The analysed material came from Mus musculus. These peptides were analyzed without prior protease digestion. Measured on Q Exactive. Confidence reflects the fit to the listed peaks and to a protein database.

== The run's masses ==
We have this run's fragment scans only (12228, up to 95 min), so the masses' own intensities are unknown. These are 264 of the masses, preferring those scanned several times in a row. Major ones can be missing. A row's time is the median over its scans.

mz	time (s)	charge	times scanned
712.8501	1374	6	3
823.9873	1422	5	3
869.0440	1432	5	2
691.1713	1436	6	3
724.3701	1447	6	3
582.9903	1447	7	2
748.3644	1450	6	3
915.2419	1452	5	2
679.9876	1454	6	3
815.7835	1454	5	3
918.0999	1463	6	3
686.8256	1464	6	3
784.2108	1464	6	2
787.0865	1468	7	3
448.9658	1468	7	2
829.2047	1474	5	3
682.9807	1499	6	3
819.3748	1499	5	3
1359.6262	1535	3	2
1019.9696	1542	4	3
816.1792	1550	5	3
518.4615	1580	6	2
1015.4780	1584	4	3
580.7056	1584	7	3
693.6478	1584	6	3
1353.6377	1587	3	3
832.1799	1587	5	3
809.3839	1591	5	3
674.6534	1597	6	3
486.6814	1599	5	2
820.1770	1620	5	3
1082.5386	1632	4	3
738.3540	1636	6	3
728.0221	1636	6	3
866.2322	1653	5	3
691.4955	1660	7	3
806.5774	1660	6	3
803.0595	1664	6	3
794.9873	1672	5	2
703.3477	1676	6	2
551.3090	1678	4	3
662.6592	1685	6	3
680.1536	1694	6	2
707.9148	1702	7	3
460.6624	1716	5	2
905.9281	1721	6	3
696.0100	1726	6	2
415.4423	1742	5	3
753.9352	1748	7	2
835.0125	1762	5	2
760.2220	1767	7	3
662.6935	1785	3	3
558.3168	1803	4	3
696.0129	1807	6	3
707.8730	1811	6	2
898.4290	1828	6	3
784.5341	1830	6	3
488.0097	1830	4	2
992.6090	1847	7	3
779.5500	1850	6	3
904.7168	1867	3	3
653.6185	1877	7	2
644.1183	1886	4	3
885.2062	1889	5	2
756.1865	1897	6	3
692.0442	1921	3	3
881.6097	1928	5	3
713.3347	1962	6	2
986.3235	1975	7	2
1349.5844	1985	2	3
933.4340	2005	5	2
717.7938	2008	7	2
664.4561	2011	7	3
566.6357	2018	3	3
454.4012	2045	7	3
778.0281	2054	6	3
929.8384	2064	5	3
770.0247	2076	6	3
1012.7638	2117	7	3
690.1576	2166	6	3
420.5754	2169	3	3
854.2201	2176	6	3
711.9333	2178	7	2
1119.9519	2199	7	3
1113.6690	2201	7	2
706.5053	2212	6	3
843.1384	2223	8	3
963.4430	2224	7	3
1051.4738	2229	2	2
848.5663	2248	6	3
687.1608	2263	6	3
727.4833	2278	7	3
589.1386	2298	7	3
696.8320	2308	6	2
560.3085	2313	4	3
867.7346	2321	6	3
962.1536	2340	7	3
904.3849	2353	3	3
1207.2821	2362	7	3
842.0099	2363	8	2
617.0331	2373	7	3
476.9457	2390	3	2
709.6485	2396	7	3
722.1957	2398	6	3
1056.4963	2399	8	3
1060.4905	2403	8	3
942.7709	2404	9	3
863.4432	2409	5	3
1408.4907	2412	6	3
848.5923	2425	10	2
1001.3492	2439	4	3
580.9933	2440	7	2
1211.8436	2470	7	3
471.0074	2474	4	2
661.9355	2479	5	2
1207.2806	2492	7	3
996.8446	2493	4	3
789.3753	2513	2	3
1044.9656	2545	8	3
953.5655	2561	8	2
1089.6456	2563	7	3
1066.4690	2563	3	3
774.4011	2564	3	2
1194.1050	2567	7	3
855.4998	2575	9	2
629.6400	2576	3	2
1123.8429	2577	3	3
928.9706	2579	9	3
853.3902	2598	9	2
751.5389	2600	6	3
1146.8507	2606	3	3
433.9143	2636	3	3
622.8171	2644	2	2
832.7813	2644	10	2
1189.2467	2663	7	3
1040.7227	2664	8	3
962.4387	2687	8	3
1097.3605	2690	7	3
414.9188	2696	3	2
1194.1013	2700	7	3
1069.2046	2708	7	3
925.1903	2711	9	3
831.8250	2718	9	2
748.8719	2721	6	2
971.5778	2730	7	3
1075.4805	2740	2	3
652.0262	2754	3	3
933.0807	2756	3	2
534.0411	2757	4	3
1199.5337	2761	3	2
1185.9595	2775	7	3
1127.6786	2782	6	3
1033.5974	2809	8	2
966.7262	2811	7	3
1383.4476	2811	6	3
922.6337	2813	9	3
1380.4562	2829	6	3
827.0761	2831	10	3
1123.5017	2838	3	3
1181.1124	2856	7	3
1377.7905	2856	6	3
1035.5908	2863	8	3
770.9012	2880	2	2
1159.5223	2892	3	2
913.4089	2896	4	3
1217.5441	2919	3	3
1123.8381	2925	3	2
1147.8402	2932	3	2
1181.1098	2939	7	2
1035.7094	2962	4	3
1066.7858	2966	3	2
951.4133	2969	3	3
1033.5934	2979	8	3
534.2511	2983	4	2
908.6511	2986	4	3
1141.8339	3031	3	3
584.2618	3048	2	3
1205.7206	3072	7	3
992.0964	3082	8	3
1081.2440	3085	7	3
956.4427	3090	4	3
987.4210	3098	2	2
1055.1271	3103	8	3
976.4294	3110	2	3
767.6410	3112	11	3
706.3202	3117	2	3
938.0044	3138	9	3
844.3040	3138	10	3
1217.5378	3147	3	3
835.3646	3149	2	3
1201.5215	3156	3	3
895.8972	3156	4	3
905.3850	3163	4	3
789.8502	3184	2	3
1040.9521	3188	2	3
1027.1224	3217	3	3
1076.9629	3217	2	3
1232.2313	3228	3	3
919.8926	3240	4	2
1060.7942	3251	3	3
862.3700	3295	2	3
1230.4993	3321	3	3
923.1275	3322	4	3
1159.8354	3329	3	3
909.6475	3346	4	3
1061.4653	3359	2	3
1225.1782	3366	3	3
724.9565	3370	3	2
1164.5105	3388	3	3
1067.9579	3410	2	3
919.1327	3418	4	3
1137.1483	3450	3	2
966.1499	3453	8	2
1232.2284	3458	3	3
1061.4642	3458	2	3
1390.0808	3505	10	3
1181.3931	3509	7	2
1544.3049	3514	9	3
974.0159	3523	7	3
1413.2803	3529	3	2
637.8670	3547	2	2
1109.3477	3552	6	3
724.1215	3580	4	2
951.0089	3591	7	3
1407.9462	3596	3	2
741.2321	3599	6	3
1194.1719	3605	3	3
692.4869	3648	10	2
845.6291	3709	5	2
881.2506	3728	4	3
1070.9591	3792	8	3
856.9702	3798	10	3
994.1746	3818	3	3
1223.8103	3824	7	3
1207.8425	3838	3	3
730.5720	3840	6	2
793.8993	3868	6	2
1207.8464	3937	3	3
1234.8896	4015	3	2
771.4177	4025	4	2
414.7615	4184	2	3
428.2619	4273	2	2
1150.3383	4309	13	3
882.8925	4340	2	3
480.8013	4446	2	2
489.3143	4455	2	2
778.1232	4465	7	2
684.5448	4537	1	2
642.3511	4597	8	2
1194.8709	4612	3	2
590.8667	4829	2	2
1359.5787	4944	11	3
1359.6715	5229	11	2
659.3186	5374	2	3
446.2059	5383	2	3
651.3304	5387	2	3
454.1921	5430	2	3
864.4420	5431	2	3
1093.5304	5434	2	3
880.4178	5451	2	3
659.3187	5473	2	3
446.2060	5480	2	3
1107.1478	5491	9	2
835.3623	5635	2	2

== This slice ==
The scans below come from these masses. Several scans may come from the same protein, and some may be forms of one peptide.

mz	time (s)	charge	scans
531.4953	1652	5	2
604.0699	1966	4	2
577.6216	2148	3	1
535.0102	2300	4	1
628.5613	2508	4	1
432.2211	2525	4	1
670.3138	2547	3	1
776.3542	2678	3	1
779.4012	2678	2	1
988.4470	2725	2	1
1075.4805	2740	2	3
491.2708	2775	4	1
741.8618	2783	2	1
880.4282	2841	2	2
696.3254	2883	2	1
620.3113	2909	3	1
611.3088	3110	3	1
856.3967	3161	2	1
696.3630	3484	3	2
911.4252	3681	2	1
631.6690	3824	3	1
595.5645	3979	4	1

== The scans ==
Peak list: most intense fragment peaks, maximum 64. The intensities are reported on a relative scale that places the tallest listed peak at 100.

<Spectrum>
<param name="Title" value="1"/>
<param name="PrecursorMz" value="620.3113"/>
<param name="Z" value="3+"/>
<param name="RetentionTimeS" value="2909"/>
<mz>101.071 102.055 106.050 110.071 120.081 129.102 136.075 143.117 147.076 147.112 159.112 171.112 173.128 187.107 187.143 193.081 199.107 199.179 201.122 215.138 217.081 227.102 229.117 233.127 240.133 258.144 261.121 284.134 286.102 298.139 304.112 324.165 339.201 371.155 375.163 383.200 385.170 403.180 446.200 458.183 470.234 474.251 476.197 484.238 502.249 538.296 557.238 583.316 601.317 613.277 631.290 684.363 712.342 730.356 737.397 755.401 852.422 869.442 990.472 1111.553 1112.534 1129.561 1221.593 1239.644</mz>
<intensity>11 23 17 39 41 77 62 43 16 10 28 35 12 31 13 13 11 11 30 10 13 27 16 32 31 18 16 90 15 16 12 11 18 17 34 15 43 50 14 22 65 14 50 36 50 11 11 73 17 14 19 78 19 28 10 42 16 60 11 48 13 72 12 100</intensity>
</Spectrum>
Ion assignments:
ion	m/z
Imm-Q	101.071
Imm-E	102.055
Imm-H	110.071
Imm-Y	136.075
y1	147.076
a2	159.112
int(TV-CO)	173.128
b2	187.107
int(TL-CO)	187.143
int(EP-CO)	199.107
int(TV)	201.122
int(TL)	215.138
int(DT)	217.081
int(EP)	227.102
int(VE)	229.117
int(PY-CO)	233.127
int(PY)	261.121
y2	284.134
int(SDT-H2O)	286.102
int(SDT)	304.112
int(SVH)	324.165
int(PYN)	375.163
y3	383.200
b4-H2O	385.170
b4	403.180
int(PYNA)	446.200
y4	470.234
a5	474.251
b5-H2O	484.238
b5	502.249
y5	583.316
b6	601.317
y6	684.363
b7-H2O	712.342
b7	730.356
y7-H2O	737.397
y7	755.401
y8-NH3	852.422
y8	869.442
b9	990.472
y10-H2O	1111.553
y10-NH3	1112.534
y10	1129.561
Putative peptide: VSDTVVEPYNATLSVHQ
Posterior probability: 0.99

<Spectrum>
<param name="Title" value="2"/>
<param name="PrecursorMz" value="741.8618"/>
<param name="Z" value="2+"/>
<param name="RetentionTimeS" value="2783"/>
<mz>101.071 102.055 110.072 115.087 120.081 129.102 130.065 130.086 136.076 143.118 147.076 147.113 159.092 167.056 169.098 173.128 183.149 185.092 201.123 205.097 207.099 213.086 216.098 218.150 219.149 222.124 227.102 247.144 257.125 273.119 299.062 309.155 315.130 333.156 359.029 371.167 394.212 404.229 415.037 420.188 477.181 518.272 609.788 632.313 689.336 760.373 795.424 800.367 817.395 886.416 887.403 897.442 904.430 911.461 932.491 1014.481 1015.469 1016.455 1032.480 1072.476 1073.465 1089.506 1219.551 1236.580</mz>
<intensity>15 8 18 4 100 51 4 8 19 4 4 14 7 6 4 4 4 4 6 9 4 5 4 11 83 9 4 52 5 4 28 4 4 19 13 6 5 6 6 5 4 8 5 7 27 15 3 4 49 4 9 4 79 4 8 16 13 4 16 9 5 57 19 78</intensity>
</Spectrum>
Ion assignments:
ion	m/z
Imm-Q	101.071
Imm-F	120.081
y1-H2O	129.102
y1-NH3	130.086
y1	147.113
Imm-W	159.092
y2-NH3	201.123
int(FG)	205.097
int(QS)	216.098
y2	218.150
a2	219.149
b2	247.144
int(GQS)	273.119
int(FGQ)	333.156
b3	394.212
y3	404.229
int(FGQS)	420.188
y4	518.272
y12-H2O(2+)	609.788
y5	632.313
y6	689.336
y7	760.373
y8-NH3	800.367
y8	817.395
y9-H2O	886.416
y9-NH3	887.403
y9	904.430
y10-H2O	1014.481
y10-NH3	1015.469
y10	1032.480
y11-NH3	1072.476
y11	1089.506
y12-NH3	1219.551
y12	1236.580
Putative peptide: FVFGQSGAGNNWAK
Posterior probability: 0.99

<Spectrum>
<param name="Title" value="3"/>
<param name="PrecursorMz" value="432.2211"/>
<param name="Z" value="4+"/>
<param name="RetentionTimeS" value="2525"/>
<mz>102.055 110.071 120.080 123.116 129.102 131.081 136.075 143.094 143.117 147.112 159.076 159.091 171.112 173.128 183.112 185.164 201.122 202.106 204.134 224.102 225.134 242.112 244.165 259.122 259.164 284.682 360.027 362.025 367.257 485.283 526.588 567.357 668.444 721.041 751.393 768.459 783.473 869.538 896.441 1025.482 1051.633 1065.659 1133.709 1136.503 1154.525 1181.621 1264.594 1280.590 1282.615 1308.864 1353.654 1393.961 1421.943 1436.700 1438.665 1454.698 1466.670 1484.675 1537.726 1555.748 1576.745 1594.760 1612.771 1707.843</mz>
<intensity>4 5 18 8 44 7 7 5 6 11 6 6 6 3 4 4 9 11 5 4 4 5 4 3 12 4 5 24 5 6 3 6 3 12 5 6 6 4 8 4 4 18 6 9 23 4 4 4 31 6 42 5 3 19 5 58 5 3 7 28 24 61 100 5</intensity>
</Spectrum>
Ion assignments:
ion	m/z
Imm-E	102.055
Imm-F	120.080
y1-H2O	129.102
int(GT-CO)	131.081
a2	143.117
y1	147.112
int(GT)	159.076
Imm-W	159.091
b2	171.112
a3	244.165
y6	896.441
y7	1025.482
y8-H2O	1136.503
y8	1154.525
y9	1282.615
y10	1353.654
y11-H2O	1436.700
y11	1454.698
y12-H2O	1537.726
y12	1555.748
y13-H2O	1594.760
y13	1612.771
Putative peptide: LGTTAKEEMERFWK
Posterior probability: 0.99

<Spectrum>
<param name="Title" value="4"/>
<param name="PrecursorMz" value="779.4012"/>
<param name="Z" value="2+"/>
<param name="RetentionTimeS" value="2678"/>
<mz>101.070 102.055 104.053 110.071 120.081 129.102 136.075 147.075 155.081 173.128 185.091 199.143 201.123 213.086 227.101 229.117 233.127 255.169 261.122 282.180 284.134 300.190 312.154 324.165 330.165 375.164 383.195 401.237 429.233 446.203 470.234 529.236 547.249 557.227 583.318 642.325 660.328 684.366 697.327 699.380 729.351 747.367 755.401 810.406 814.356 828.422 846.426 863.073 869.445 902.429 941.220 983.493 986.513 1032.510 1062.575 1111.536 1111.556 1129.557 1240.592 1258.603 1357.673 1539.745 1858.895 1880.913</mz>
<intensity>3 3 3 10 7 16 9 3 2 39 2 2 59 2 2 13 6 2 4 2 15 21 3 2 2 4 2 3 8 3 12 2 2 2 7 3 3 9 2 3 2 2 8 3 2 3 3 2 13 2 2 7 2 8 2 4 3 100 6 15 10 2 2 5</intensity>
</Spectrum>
Compared with scan 1, the neutral mass is about 301.12 Da lighter. Shared peaks include scan 1's y1, y2, y4, y5, y6, y7, y8 and y10. Shifted by that mass: that scan's b5 to 201.123 (b2 here), b6 to 300.190 (b3 here), b7 to 429.233 (b4 here).
Ion assignments:
ion	m/z
Imm-Q	101.070
Imm-E	102.055
Imm-H	110.071
Imm-Y	136.075
y1	147.075
a2	173.128
int(VV)	199.143
b2	201.123
int(EP)	227.101
int(VE)	229.117
int(PY-CO)	233.127
int(PY)	261.122
b3-H2O	282.180
y2	284.134
b3	300.190
int(SVH)	324.165
int(PYN)	375.164
a4	401.237
b4	429.233
int(PYNA)	446.203
y4	470.234
int(PYNAT)	547.249
y5	583.318
int(PYNATL)	660.328
y6	684.366
y7	755.401
y8	869.445
y9	1032.510
y10-H2O	1111.556
y10	1129.557
y11-H2O	1240.592
y11	1258.603
y12	1357.673
Putative peptide: TVVEPYNATLSVHQ
Posterior probability: 0.99

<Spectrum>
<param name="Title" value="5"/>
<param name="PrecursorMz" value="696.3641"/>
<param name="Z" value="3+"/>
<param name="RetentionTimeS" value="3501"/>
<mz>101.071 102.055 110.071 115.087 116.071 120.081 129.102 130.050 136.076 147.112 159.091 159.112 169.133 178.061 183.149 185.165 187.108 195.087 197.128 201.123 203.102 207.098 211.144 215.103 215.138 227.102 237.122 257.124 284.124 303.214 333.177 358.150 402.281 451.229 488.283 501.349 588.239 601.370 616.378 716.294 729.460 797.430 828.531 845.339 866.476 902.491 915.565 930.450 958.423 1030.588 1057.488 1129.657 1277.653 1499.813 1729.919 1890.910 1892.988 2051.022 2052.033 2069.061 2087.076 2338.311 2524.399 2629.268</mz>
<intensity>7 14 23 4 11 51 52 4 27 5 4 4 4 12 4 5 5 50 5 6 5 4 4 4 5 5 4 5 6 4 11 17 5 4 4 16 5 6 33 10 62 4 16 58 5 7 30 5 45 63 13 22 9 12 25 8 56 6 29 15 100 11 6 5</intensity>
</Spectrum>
Ion assignments:
ion	m/z
Imm-E	102.055
Imm-H	110.071
y1-H2O	129.102
Imm-Y	136.076
y1	147.112
int(SV-CO)	159.112
int(SV)	187.108
b2	195.087
int(VD)	215.103
y2	303.214
b3	358.150
y3	402.281
y4	501.349
b5	588.239
y5	616.378
b7	716.294
y6	729.460
y7	828.531
b8	845.339
y8	915.565
b9	958.423
y9	1030.588
b10	1057.488
y10	1129.657
y16	1729.919
y17	1892.988
prec	2087.076
Putative peptide: GHYTEGAELVDSVLDVVRK
Posterior probability: 0.99

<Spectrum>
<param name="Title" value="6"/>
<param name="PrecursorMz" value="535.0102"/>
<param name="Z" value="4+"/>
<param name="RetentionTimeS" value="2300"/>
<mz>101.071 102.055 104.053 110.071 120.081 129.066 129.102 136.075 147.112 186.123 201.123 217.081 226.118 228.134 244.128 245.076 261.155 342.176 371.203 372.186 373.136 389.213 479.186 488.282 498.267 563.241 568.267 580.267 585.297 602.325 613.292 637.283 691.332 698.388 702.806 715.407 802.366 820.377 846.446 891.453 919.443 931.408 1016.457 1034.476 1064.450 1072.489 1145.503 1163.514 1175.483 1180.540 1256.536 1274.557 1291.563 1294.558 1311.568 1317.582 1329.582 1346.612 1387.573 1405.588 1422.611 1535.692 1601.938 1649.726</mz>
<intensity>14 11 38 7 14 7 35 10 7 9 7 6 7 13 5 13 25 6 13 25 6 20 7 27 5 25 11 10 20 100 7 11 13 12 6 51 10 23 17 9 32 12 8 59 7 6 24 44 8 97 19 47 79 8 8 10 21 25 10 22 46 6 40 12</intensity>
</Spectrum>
Ion assignments:
ion	m/z
Imm-Q	101.071
Imm-E	102.055
Imm-M	104.053
y1-H2O	129.102
y1	147.112
int(DE-CO)	217.081
int(LN)	228.134
y2-NH3	244.128
int(DE)	245.076
y2	261.155
int(NVQ)	342.176
y3-H2O	371.203
y3-NH3	372.186
int(DEQ)	373.136
y3	389.213
y4	488.282
b5	563.241
y5-NH3	585.297
y5	602.325
b11-H2O(2+)	637.283
b6	691.332
y6-NH3	698.388
b12-H2O(2+)	702.806
y6	715.407
b7-H2O	802.366
b7	820.377
y7	846.446
a8	891.453
b8	919.443
b9-H2O	1016.457
b9	1034.476
b10-H2O	1145.503
b10	1163.514
b11-NH3	1274.557
b11	1291.563
b12-NH3	1405.588
b12	1422.611
b13	1535.692
b14	1649.726
Putative peptide: GRMSMKEVDEQMLNVQNK
Posterior probability: 0.99

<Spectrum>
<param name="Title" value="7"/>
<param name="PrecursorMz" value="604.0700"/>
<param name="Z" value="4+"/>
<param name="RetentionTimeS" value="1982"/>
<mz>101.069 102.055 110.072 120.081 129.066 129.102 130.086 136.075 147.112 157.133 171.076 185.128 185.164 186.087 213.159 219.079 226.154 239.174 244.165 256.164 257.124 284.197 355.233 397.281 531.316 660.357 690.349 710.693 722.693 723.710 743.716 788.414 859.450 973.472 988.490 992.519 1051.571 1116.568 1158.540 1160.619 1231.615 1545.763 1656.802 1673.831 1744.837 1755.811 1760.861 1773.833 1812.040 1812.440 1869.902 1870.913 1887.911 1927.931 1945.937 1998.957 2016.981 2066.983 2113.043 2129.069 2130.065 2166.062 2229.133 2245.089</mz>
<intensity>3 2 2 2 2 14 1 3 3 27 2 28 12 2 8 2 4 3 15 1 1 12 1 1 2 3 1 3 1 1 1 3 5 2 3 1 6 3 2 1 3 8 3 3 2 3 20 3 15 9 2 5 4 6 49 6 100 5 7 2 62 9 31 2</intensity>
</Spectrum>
Ion assignments:
ion	m/z
Imm-E	102.055
int(AG)	129.066
y1-H2O	129.102
y1-NH3	130.086
y1	147.112
a2	157.133
b2	185.128
int(LV-CO)	185.164
int(GQ)	186.087
int(LV)	213.159
y2-H2O	226.154
y2	244.165
int(AGQ)	257.124
b3	284.197
b4	397.281
y5	531.316
y6	660.357
y20(3+)	710.693
y21(3+)	743.716
y7	788.414
y8	859.450
y18(2+)	973.472
y9	988.490
y11	1231.615
y14	1545.763
y15-NH3	1656.802
y15	1673.831
y16	1760.861
y17-H2O	1870.913
y18-H2O	1927.931
y18	1945.937
y19-H2O	1998.957
y19	2016.981
y20-NH3	2113.043
y20	2130.065
y21	2229.133
Putative peptide: ALVLAGQSQGKEDKEAQESSLPK
Posterior probability: 0.99

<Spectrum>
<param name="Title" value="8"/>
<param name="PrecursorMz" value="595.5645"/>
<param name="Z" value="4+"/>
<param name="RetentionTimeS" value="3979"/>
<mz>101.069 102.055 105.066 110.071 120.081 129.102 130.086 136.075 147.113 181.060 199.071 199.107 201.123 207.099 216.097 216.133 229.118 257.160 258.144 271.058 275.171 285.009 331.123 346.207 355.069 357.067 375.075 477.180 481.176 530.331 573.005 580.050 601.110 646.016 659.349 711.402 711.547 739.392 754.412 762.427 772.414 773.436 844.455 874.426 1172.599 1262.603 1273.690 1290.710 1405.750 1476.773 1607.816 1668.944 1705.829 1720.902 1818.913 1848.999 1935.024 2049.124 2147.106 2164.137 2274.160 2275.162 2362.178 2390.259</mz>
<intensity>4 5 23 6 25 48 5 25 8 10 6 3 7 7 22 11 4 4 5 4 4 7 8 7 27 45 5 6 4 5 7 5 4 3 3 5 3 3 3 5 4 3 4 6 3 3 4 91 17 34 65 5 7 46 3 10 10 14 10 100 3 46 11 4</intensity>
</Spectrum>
Ion assignments:
ion	m/z
Imm-Q	101.069
Imm-E	102.055
y1-H2O	129.102
y1-NH3	130.086
Imm-Y	136.075
y1	147.113
b2-NH3	199.071
int(LS)	201.123
b2	216.097
int(SK)	216.133
int(DL)	229.118
y2-H2O	257.160
y2-NH3	258.144
y2	275.171
b3	331.123
y3	346.207
y5	530.331
y17(3+)	646.016
b7-H2O	754.412
b7	772.414
y11-NH3	1273.690
y11	1290.710
y12	1405.750
y13	1476.773
y14	1607.816
y16	1848.999
y18	2049.124
y19-NH3	2147.106
y19	2164.137
y20-H2O	2274.160
y20-NH3	2275.162
Putative peptide: SQDLSKIMADIRAQYEALAQK
Posterior probability: 0.99

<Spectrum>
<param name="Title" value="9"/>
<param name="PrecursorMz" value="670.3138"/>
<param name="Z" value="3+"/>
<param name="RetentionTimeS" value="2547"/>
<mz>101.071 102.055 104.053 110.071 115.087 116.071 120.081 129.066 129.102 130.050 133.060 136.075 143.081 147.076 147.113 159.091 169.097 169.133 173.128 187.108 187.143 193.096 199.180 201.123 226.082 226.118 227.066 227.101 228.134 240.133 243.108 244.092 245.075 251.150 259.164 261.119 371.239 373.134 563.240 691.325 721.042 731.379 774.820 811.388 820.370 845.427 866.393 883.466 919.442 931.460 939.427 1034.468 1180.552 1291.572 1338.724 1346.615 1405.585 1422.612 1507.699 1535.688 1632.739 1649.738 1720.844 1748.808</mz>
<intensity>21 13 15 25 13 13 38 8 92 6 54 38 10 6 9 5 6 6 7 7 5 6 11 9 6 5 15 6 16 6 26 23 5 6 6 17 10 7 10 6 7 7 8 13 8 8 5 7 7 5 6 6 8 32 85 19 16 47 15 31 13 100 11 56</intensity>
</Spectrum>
Compared with scan 6, this peptide measures about 128.09 Da lighter. The peaks in common include scan 6's b6, b7, b8, b9, b11, b12, b13 and b14. Moved by the same mass: that scan's y2 to 133.060 (y1 here), y3 to 261.119 (y2 here).
Ion assignments:
ion	m/z
Imm-Q	101.071
Imm-E	102.055
Imm-M	104.053
y1	133.060
y2-H2O	243.108
y2-NH3	244.092
y2	261.119
int(DEQ)	373.134
b5	563.240
b6	691.325
b7	820.370
b15-NH3(2+)	866.393
b8	919.442
b9	1034.468
b11	1291.572
b12-NH3	1405.585
b12	1422.612
a13	1507.699
b13	1535.688
b14	1649.738
b15	1748.808
Putative peptide: GRMSMKEVDEQMLNVQN
Posterior probability: 0.99

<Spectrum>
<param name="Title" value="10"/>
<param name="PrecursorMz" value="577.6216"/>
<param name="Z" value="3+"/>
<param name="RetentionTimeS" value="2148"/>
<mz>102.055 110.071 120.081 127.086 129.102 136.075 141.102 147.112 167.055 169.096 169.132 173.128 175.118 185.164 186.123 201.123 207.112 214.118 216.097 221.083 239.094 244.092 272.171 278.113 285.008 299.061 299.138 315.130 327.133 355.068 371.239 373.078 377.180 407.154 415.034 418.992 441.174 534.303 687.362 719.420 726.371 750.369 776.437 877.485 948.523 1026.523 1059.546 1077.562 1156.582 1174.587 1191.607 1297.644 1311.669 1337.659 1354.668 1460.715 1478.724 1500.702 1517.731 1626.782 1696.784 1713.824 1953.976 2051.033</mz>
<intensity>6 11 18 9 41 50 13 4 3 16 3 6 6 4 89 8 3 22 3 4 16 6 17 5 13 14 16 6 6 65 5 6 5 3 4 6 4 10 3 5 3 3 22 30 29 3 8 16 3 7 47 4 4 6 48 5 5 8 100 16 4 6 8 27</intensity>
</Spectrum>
Ion assignments:
ion	m/z
Imm-E	102.055
Imm-Y	136.075
y1	175.118
y3(2+)	186.123
b2	214.118
int(TGG)	216.097
int(NE)	244.092
y2	272.171
int(YN)	278.113
int(YY-CO)	299.138
int(NEA)	315.130
int(YY)	327.133
y3	371.239
b3	377.180
int(YNE)	407.154
int(YYN)	441.174
y4	534.303
y6	719.420
y13-H2O(2+)	750.369
y7	776.437
y8	877.485
y9	948.523
y10-H2O	1059.546
y10	1077.562
y11-NH3	1174.587
y11	1191.607
y12	1354.668
y13-NH3	1500.702
y13	1517.731
Putative peptide: NVYYNEATGGKYVPR
Posterior probability: 0.99

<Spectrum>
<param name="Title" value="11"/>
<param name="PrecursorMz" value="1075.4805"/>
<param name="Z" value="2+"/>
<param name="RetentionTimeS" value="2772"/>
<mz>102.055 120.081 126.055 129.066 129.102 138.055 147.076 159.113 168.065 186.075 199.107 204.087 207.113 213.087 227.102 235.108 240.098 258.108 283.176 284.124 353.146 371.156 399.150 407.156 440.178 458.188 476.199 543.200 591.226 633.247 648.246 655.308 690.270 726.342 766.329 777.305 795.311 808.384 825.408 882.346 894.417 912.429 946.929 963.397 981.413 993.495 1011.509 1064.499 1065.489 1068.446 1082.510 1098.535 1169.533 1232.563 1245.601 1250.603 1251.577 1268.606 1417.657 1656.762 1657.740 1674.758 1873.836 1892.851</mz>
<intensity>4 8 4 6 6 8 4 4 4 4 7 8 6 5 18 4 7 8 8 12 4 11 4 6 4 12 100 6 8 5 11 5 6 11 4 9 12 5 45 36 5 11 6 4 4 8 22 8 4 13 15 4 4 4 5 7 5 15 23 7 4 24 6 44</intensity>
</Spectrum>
Ion assignments:
ion	m/z
a1	102.055
Imm-F	120.081
int(PE-CO)	199.107
int(SF-CO)	207.113
int(DP)	213.087
int(PE)	227.102
int(SF)	235.108
b2-H2O	240.098
b2	258.108
int(PGK)	283.176
int(PEG)	284.124
int(PEGS)	371.156
int(GDPE)	399.150
int(SFGD)	407.156
y5-H2O	458.188
y5	476.199
y6	591.226
y7	648.246
b7-H2O	766.329
y8-H2O	777.305
y8	795.311
y9	882.346
y19(2+)	946.929
y10-H2O	963.397
y10	981.413
b10-H2O	1064.499
b10-NH3	1065.489
y11	1068.446
b10	1082.510
b11	1169.533
b12-H2O	1250.603
b12-NH3	1251.577
b12	1268.606
b16-H2O	1656.762
b16-NH3	1657.740
b16	1674.758
y19	1892.851
Putative peptide: EQPGKEDQAVSVSFGDPEGSS
Posterior probability: 0.90

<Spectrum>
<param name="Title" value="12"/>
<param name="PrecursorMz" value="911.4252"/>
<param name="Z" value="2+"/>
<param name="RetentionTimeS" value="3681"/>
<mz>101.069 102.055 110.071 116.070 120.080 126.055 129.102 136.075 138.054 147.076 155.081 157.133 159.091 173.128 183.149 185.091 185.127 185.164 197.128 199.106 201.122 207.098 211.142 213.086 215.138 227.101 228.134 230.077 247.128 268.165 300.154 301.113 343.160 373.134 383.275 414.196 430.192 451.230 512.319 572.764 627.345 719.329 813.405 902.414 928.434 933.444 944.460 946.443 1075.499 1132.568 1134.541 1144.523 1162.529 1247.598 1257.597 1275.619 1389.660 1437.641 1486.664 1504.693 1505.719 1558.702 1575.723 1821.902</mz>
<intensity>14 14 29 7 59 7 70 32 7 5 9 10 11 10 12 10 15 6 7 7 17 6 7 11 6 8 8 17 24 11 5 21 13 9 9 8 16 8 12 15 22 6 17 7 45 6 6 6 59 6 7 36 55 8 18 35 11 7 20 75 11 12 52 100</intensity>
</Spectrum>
Ion assignments:
ion	m/z
Imm-E	102.055
Imm-F	120.080
int(AL-CO)	157.133
int(SL-CO)	173.128
int(AL)	185.127
int(SL)	201.122
int(LN)	228.134
int(ND)	230.077
y2	247.128
y3-H2O	300.154
int(NDA)	301.113
int(LND)	343.160
b3	383.275
int(LNDA)	414.196
int(SLND)	430.192
b4	512.319
b10-H2O(2+)	572.764
b5	627.345
b7	813.405
prec-H2O(2+)	902.414
b8	928.434
b9	1075.499
a10	1134.541
b10-H2O	1144.523
b10	1162.529
b11-H2O	1257.597
b11	1275.619
b12	1389.660
b13-H2O	1486.664
b13	1504.693
b14-NH3	1558.702
b14	1575.723
Putative peptide: RLLEDGEDFSLNDALD
Posterior probability: 0.99

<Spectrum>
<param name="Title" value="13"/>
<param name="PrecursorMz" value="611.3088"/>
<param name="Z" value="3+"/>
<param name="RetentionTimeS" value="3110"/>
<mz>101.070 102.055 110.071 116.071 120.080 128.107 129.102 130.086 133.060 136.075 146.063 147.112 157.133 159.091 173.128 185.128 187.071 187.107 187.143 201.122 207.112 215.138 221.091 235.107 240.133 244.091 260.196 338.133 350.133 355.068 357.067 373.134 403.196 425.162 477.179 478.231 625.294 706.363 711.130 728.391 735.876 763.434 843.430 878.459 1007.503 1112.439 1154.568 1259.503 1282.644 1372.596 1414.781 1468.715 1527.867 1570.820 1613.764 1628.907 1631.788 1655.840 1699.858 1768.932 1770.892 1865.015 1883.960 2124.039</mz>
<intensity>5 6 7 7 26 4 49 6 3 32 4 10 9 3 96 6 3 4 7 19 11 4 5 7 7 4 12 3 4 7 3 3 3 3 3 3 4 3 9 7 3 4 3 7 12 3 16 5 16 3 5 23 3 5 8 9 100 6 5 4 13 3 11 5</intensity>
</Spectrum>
Ion assignments:
ion	m/z
Imm-E	102.055
Imm-F	120.080
y1-H2O	129.102
y1-NH3	130.086
Imm-Y	136.075
y1	147.112
a2	173.128
int(GE)	187.071
y3(2+)	187.143
b2	201.122
int(YG)	221.091
int(EN)	244.091
y2	260.196
int(YGE)	350.133
b4-H2O	403.196
y6	763.434
y7	878.459
y8	1007.503
y9	1154.568
y12	1468.715
y13-H2O	1613.764
y13	1631.788
Putative peptide: SIYGEKFEDENFILK
Posterior probability: 0.99

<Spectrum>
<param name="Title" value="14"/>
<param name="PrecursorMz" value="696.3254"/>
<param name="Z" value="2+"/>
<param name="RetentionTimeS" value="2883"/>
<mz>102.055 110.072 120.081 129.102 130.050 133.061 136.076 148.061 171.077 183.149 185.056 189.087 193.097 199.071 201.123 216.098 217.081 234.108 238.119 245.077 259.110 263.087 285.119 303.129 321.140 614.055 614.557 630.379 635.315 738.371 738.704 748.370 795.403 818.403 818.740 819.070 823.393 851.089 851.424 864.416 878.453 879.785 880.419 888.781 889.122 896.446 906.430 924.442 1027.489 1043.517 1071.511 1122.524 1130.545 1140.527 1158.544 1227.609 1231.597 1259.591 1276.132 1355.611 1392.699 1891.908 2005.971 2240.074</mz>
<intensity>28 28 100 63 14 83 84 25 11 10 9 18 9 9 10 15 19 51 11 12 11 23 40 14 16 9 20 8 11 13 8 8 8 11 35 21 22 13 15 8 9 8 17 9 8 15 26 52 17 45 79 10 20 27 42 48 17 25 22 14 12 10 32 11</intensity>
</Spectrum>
Ion assignments:
ion	m/z
a1	102.055
Imm-F	120.081
b1	130.050
y1	133.061
int(ST-H2O)	171.077
int(ST)	189.087
y2-H2O	216.098
y2-NH3	217.081
y2	234.108
b2-H2O	259.110
y3-H2O	303.129
y3	321.140
b5	635.315
a7	795.403
b7	823.393
a8	896.446
b8-H2O	906.430
b8	924.442
a9	1043.517
b9	1071.511
a10	1130.545
b10-H2O	1140.527
b10	1158.544
a11	1231.597
b11	1259.591
Putative peptide: (ac)-SFTTRSTTFSTN
Posterior probability: 0.99

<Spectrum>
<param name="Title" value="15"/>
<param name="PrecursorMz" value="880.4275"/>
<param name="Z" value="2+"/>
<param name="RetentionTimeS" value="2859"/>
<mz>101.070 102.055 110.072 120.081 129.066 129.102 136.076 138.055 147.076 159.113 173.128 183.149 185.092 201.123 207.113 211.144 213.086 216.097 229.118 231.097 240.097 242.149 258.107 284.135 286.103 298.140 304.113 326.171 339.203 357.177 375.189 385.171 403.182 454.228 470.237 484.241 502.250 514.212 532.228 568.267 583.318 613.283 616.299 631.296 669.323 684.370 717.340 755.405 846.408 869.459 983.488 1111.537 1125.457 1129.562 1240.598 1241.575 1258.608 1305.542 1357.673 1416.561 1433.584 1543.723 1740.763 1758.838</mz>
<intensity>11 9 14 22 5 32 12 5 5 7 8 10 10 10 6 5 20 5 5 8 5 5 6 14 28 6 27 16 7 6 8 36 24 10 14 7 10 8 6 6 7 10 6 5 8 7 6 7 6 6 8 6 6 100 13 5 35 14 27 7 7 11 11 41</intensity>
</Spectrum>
Relative to scan 1, the neutral mass is about 99.07 Da lighter. Recurring here: scan 1's y1, y2, y4, y5, y6, y7 and y10. Moved by the same mass: that scan's b4 to 304.113 (b3 here), b5 to 403.182 (b4 here), b6 to 502.250 (b5 here), b7 to 631.296 (b6 here).
Ion assignments:
ion	m/z
Imm-Q	101.070
Imm-E	102.055
Imm-H	110.072
y1-H2O	129.066
Imm-Y	136.076
y1	147.076
int(TV-CO)	173.128
int(TV)	201.123
int(VE)	229.118
y2	284.135
b3-H2O	286.103
b3	304.113
int(VEP)	326.171
a4	375.189
b4-H2O	385.171
b4	403.182
y4	470.237
b5-H2O	484.241
b5	502.250
y5	583.318
b6-H2O	613.283
b6	631.296
y6	684.370
y7	755.405
y10	1129.562
y11-H2O	1240.598
y11-NH3	1241.575
y11	1258.608
y12	1357.673
Putative peptide: SDTVVEPYNATLSVHQ
Posterior probability: 0.99

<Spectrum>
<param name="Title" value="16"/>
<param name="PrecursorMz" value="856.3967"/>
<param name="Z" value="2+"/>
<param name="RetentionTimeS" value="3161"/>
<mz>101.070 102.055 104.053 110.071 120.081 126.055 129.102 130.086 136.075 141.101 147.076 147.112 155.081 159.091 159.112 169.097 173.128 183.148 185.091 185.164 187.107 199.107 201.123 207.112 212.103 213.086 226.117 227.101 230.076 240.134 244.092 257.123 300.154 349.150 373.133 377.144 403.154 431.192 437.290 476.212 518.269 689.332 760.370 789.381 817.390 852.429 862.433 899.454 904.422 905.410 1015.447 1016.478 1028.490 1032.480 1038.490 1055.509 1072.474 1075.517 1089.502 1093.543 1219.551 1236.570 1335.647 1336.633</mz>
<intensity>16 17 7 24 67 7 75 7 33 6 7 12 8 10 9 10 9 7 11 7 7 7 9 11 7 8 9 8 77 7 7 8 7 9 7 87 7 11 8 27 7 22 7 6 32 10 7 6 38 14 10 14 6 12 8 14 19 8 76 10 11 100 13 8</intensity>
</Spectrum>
Relative to scan 2, this peptide measures about 229.07 Da heavier. Shared peaks include that scan's y4, y6, y7, y8, y9, y10, y11 and y12. Shifted by that mass: scan 2's b2 to 476.212 (b4 here).
Ion assignments:
ion	m/z
Imm-Q	101.070
Imm-F	120.081
y1-H2O	129.102
y1-NH3	130.086
y1	147.112
Imm-W	159.091
y2-NH3	201.123
b2	230.076
a3	349.150
b3	377.144
b4	476.212
y4	518.269
y6	689.332
y7	760.370
y8	817.390
y9	904.422
y10-NH3	1015.447
y10	1032.480
y11-NH3	1072.474
y11	1089.502
y12-NH3	1219.551
y12	1236.570
y13	1335.647
Putative peptide: DNFVFGQSGAGNNWAK
Posterior probability: 0.99

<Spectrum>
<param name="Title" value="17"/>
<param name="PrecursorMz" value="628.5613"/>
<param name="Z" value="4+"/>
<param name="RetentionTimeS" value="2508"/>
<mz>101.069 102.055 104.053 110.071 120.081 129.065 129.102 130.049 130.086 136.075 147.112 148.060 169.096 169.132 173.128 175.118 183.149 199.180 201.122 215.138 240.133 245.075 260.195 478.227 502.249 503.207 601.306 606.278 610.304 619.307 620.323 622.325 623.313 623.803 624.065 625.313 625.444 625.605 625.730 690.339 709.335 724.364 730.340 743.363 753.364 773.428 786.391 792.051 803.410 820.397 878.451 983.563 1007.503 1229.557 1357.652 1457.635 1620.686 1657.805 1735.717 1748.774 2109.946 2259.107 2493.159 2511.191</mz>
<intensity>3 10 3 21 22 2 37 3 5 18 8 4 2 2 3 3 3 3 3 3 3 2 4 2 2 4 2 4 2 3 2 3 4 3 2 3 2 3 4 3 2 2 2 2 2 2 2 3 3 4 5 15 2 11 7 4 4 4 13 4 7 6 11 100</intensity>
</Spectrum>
Against scan 13, the neutral mass is about 679.31 Da heavier. Shared peaks include that scan's y1, y2, y7 and y8.
Ion assignments:
ion	m/z
Imm-E	102.055
Imm-H	110.071
Imm-F	120.081
y1-H2O	129.102
y1-NH3	130.086
Imm-Y	136.075
y1	147.112
y2	260.195
int(YGEK)	478.227
b14(3+)	502.249
b12-H2O(2+)	606.278
prec-H2O(4+)	624.065
y21(3+)	792.051
y7	878.451
y8	1007.503
b12	1229.557
b13	1357.652
b16	1748.774
Putative peptide: HNGTGGRSIYGEKFEDENFILK
Posterior probability: 0.90

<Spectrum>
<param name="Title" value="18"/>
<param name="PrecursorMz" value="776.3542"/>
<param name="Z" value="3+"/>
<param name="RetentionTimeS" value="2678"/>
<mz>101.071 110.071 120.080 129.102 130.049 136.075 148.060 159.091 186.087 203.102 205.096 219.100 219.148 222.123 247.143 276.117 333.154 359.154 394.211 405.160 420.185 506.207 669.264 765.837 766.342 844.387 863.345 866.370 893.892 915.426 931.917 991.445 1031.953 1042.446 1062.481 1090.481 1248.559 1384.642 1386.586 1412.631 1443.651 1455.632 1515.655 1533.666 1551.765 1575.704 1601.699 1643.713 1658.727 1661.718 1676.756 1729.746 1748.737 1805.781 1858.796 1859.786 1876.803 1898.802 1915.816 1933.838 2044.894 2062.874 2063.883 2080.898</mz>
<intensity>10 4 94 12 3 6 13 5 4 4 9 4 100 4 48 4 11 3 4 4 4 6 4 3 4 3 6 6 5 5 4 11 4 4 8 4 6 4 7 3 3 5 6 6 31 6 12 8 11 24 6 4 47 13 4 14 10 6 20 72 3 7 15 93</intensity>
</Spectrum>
Relative to scan 2, this peptide measures about 844.33 Da heavier. The peaks in common include scan 2's b2 and b3. Moved by the same mass: scan 2's y1 to 991.445 (y9 here), y2 to 1062.481 (y10 here), y3 to 1248.559 (y11 here), y6 to 1533.666 (y14 here), y8 to 1661.718 (y16 here).
Ion assignments:
ion	m/z
Imm-Q	101.071
Imm-H	110.071
Imm-F	120.080
y1-H2O	130.049
Imm-Y	136.075
y1	148.060
Imm-W	159.091
int(GQ)	186.087
int(FG)	205.096
a2	219.148
b2	247.143
y3	276.117
int(FGQ)	333.154
int(TEGA)	359.154
b3	394.211
y4	405.160
int(FGQS)	420.185
y5	506.207
y6	669.264
y8	863.345
y17-NH3(2+)	866.370
y9	991.445
y20-H2O(2+)	1031.953
y10	1062.481
y11	1248.559
y14-H2O	1515.655
y14	1533.666
y16-H2O	1643.713
y16	1661.718
y18-H2O	1858.796
y18-NH3	1859.786
y18	1876.803
y19-H2O	1915.816
y19	1933.838
y20-H2O	2062.874
y20-NH3	2063.883
y20	2080.898
Putative peptide: FVFGQSGAGNNWAKGHYTEGAE
Posterior probability: 0.99

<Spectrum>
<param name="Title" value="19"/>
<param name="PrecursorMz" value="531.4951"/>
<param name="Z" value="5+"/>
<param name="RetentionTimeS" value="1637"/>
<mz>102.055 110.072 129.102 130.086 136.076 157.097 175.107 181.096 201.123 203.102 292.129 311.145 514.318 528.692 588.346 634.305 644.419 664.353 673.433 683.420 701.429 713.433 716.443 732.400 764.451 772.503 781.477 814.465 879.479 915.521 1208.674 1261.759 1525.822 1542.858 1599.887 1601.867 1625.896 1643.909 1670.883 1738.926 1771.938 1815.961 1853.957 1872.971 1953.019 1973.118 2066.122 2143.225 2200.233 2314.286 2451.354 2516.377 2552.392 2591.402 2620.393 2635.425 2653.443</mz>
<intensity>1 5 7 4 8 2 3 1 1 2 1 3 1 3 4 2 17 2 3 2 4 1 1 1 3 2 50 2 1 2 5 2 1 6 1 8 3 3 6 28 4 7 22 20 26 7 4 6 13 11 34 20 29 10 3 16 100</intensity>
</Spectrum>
Ion assignments:
ion	m/z
Imm-E	102.055
Imm-H	110.072
a2	175.107
b2	203.102
b5	588.346
a6	673.433
b6-H2O	683.420
b6	701.429
y6-NH3	764.451
y6	781.477
b16(2+)	879.479
b8	915.521
b14	1542.858
b15-H2O	1625.896
b15	1643.909
y15	1738.926
y16	1853.957
b17	1872.971
y17	1953.019
y18	2066.122
y21	2451.354
y22	2552.392
prec	2653.443
Putative peptide: TTTRKIVDGRVVSETNDTRVLRH
Posterior probability: 0.99

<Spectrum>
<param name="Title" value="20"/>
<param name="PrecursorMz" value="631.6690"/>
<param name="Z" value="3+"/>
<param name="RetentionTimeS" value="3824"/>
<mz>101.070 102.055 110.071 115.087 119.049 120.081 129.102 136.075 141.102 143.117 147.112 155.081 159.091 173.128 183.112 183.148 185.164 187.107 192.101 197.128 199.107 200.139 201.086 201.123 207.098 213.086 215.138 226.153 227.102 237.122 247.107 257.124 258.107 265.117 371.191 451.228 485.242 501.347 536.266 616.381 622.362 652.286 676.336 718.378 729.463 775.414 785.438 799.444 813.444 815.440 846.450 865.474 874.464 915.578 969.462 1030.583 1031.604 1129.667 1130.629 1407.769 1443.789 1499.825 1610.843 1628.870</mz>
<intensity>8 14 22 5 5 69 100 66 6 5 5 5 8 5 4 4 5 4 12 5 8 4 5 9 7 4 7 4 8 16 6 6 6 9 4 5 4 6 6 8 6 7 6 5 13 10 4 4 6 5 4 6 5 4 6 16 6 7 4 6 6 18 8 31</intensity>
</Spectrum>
Relative to scan 5, this peptide measures about 194.09 Da lighter. The peaks in common include that scan's y1, y4, y5, y6, y8, y9 and y10.
Ion assignments:
ion	m/z
Imm-E	102.055
y1-H2O	129.102
Imm-Y	136.075
y1	147.112
a2	237.122
b2-H2O	247.107
int(EGA)	258.107
b2	265.117
int(GAEL)	371.191
y4	501.347
y5	616.381
y6	729.463
y16(2+)	865.474
y8	915.578
y9	1030.583
y10	1129.667
y14	1499.825
y15	1628.870
Putative peptide: YTEGAELVDSVLDVVRK
Posterior probability: 0.99

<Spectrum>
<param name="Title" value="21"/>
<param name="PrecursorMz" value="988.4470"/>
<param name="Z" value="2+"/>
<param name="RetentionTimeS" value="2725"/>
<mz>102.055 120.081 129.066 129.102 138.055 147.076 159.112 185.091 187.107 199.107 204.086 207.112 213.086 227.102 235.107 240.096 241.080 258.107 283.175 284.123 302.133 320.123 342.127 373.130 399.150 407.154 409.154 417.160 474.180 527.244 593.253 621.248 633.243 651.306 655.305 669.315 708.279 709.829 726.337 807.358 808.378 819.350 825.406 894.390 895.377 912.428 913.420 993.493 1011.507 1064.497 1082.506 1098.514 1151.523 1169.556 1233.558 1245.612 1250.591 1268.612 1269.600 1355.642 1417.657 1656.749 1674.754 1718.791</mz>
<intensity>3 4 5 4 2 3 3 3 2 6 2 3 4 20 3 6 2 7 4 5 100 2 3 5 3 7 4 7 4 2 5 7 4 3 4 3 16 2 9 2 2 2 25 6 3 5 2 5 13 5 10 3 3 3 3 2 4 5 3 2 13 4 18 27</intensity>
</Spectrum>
Relative to scan 11, this peptide measures about 174.07 Da lighter. The peaks in common include that scan's b2, b10, b11, b12 and b16. Moved by the same mass: that scan's y5 to 302.133 (y3 here), y6 to 417.160 (y4 here), y7 to 474.180 (y5 here), y8 to 621.248 (y6 here), y9 to 708.279 (y7 here).
Ion assignments:
ion	m/z
a1	102.055
Imm-F	120.081
int(VS-CO)	159.112
int(DP-CO)	185.091
int(VS)	187.107
int(PE-CO)	199.107
int(SF-CO)	207.112
int(DP)	213.086
int(PE)	227.102
int(SF)	235.107
b2-H2O	240.096
b2-NH3	241.080
b2	258.107
int(PGK)	283.175
y3-H2O	284.123
y3	302.133
int(FGD)	320.123
int(DPE)	342.127
y4-H2O	399.150
int(SFGD)	407.154
y4	417.160
y5	474.180
int(PGKED)	527.244
y6	621.248
b6-H2O	651.306
int(PGKEDQ)	655.305
b6	669.315
y7	708.279
y8	807.358
y9	894.390
b8-NH3	895.377
y11	1064.497
b10	1082.506
b11-H2O	1151.523
b11	1169.556
b12-H2O	1250.591
b12	1268.612
b13	1355.642
b16-H2O	1656.749
b16	1674.754
y17	1718.791
Putative peptide: EQPGKEDQAVSVSFGDPEG
Posterior probability: 0.99

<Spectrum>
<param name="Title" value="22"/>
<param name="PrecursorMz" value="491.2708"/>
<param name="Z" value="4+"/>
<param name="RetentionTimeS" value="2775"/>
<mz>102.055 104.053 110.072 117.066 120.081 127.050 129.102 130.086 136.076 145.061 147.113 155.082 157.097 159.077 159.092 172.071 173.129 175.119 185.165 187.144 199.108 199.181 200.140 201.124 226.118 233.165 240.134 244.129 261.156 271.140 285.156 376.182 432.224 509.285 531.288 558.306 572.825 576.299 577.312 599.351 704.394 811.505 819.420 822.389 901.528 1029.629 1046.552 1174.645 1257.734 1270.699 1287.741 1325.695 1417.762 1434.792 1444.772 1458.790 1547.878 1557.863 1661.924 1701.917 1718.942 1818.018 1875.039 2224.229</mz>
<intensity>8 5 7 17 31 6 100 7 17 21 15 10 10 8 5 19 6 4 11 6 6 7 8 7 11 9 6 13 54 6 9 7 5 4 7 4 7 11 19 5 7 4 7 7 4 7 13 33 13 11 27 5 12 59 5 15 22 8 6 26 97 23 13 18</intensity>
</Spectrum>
Ion assignments:
ion	m/z
a2	117.066
Imm-F	120.081
b2-H2O	127.050
y1-H2O	129.102
y1-NH3	130.086
b2	145.061
y1	147.113
int(GV)	157.097
int(GN)	172.071
int(SI-CO)	173.129
int(SI)	201.124
b3-H2O	226.118
b3	244.129
y2	261.156
int(VGN)	271.140
int(GNI)	285.156
y3	376.182
int(GNIF)	432.224
y5	576.299
y6	704.394
y7	819.420
y9	1046.552
y10	1174.645
y11-NH3	1270.699
y12-NH3	1417.762
y12	1434.792
y13	1547.878
y14	1661.924
b16	1701.917
y15	1718.942
y16	1818.018
y17	1875.039
Putative peptide: SGVGNIFIKNLDKSIDNK
Posterior probability: 0.99

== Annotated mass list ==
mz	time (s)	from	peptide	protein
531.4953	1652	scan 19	TTTRKIVDGRVVSETNDTRVLRH	Krt18 (or a close relative)
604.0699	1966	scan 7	ALVLAGQSQGKEDKEAQESSLPK	Gip
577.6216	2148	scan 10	NVYYNEATGGKYVPR	Tubb4b
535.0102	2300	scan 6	GRMSMKEVDEQMLNVQNK	Tubb4b (or a close relative)
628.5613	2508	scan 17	HNGTGGRSIYGEKFEDENFILK	Ppia
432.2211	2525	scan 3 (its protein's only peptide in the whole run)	LGTTAKEEMERFWK	Sdhc (rests on one peptide)
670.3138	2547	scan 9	GRMSMKEVDEQMLNVQN	Tubb4b (or a close relative)
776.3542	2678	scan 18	FVFGQSGAGNNWAKGHYTEGAE	Tubb4b (or a close relative)
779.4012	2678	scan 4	TVVEPYNATLSVHQ	Tubb4b (or a close relative)
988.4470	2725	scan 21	EQPGKEDQAVSVSFGDPEG	Defa23 (or a close relative)
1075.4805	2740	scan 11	EQPGKEDQAVSVSFGDPEGSS	Defa23 (or a close relative)
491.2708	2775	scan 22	SGVGNIFIKNLDKSIDNK	Pabpc1
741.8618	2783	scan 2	FVFGQSGAGNNWAK	Tubb4b (or a close relative)
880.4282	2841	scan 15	SDTVVEPYNATLSVHQ	Tubb4b (or a close relative)
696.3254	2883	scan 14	(ac)-SFTTRSTTFSTN	Krt18 (or a close relative)
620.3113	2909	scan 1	VSDTVVEPYNATLSVHQ	Tubb4b (or a close relative)
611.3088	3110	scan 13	SIYGEKFEDENFILK	Ppia
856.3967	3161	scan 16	DNFVFGQSGAGNNWAK	Tubb4b (or a close relative)
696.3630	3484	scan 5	GHYTEGAELVDSVLDVVRK	Tubb4b (or a close relative)
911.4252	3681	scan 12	RLLEDGEDFSLNDALD	Krt18 (or a close relative)
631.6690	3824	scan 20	YTEGAELVDSVLDVVRK	Tubb4b (or a close relative)
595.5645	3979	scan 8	SQDLSKIMADIRAQYEALAQK	Krt18 (or a close relative)

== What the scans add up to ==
- Scans 1, 2, 4, 5, 6, 9, 10, 15, 16, 18 and 20: 11 peptides of Tubulin beta-4B chain (Tubb4b, P68372). These scans cover residues 48-62, 88-122, 175-191 and 319-336 of its 445 residues. 10 of the peptides could also come from a close relative.
- Scans 8, 12, 14 and 19: 4 peptides of Keratin, type I cytoskeletal 18 (Krt18, P05784). These scans cover residues 2-13, 235-255, 375-390 and 401-423 of its 423 residues.
- Scans 11 and 21: 2 peptides of Alpha-defensin 23 (Defa23, Q5G866). These scans cover residues 33-53 of its 93 residues. Each could also come from a close relative.
- Scans 13 and 17: 2 peptides of Peptidyl-prolyl cis-trans isomerase A (Ppia, P17742). These scans cover residues 70-91 of its 164 residues.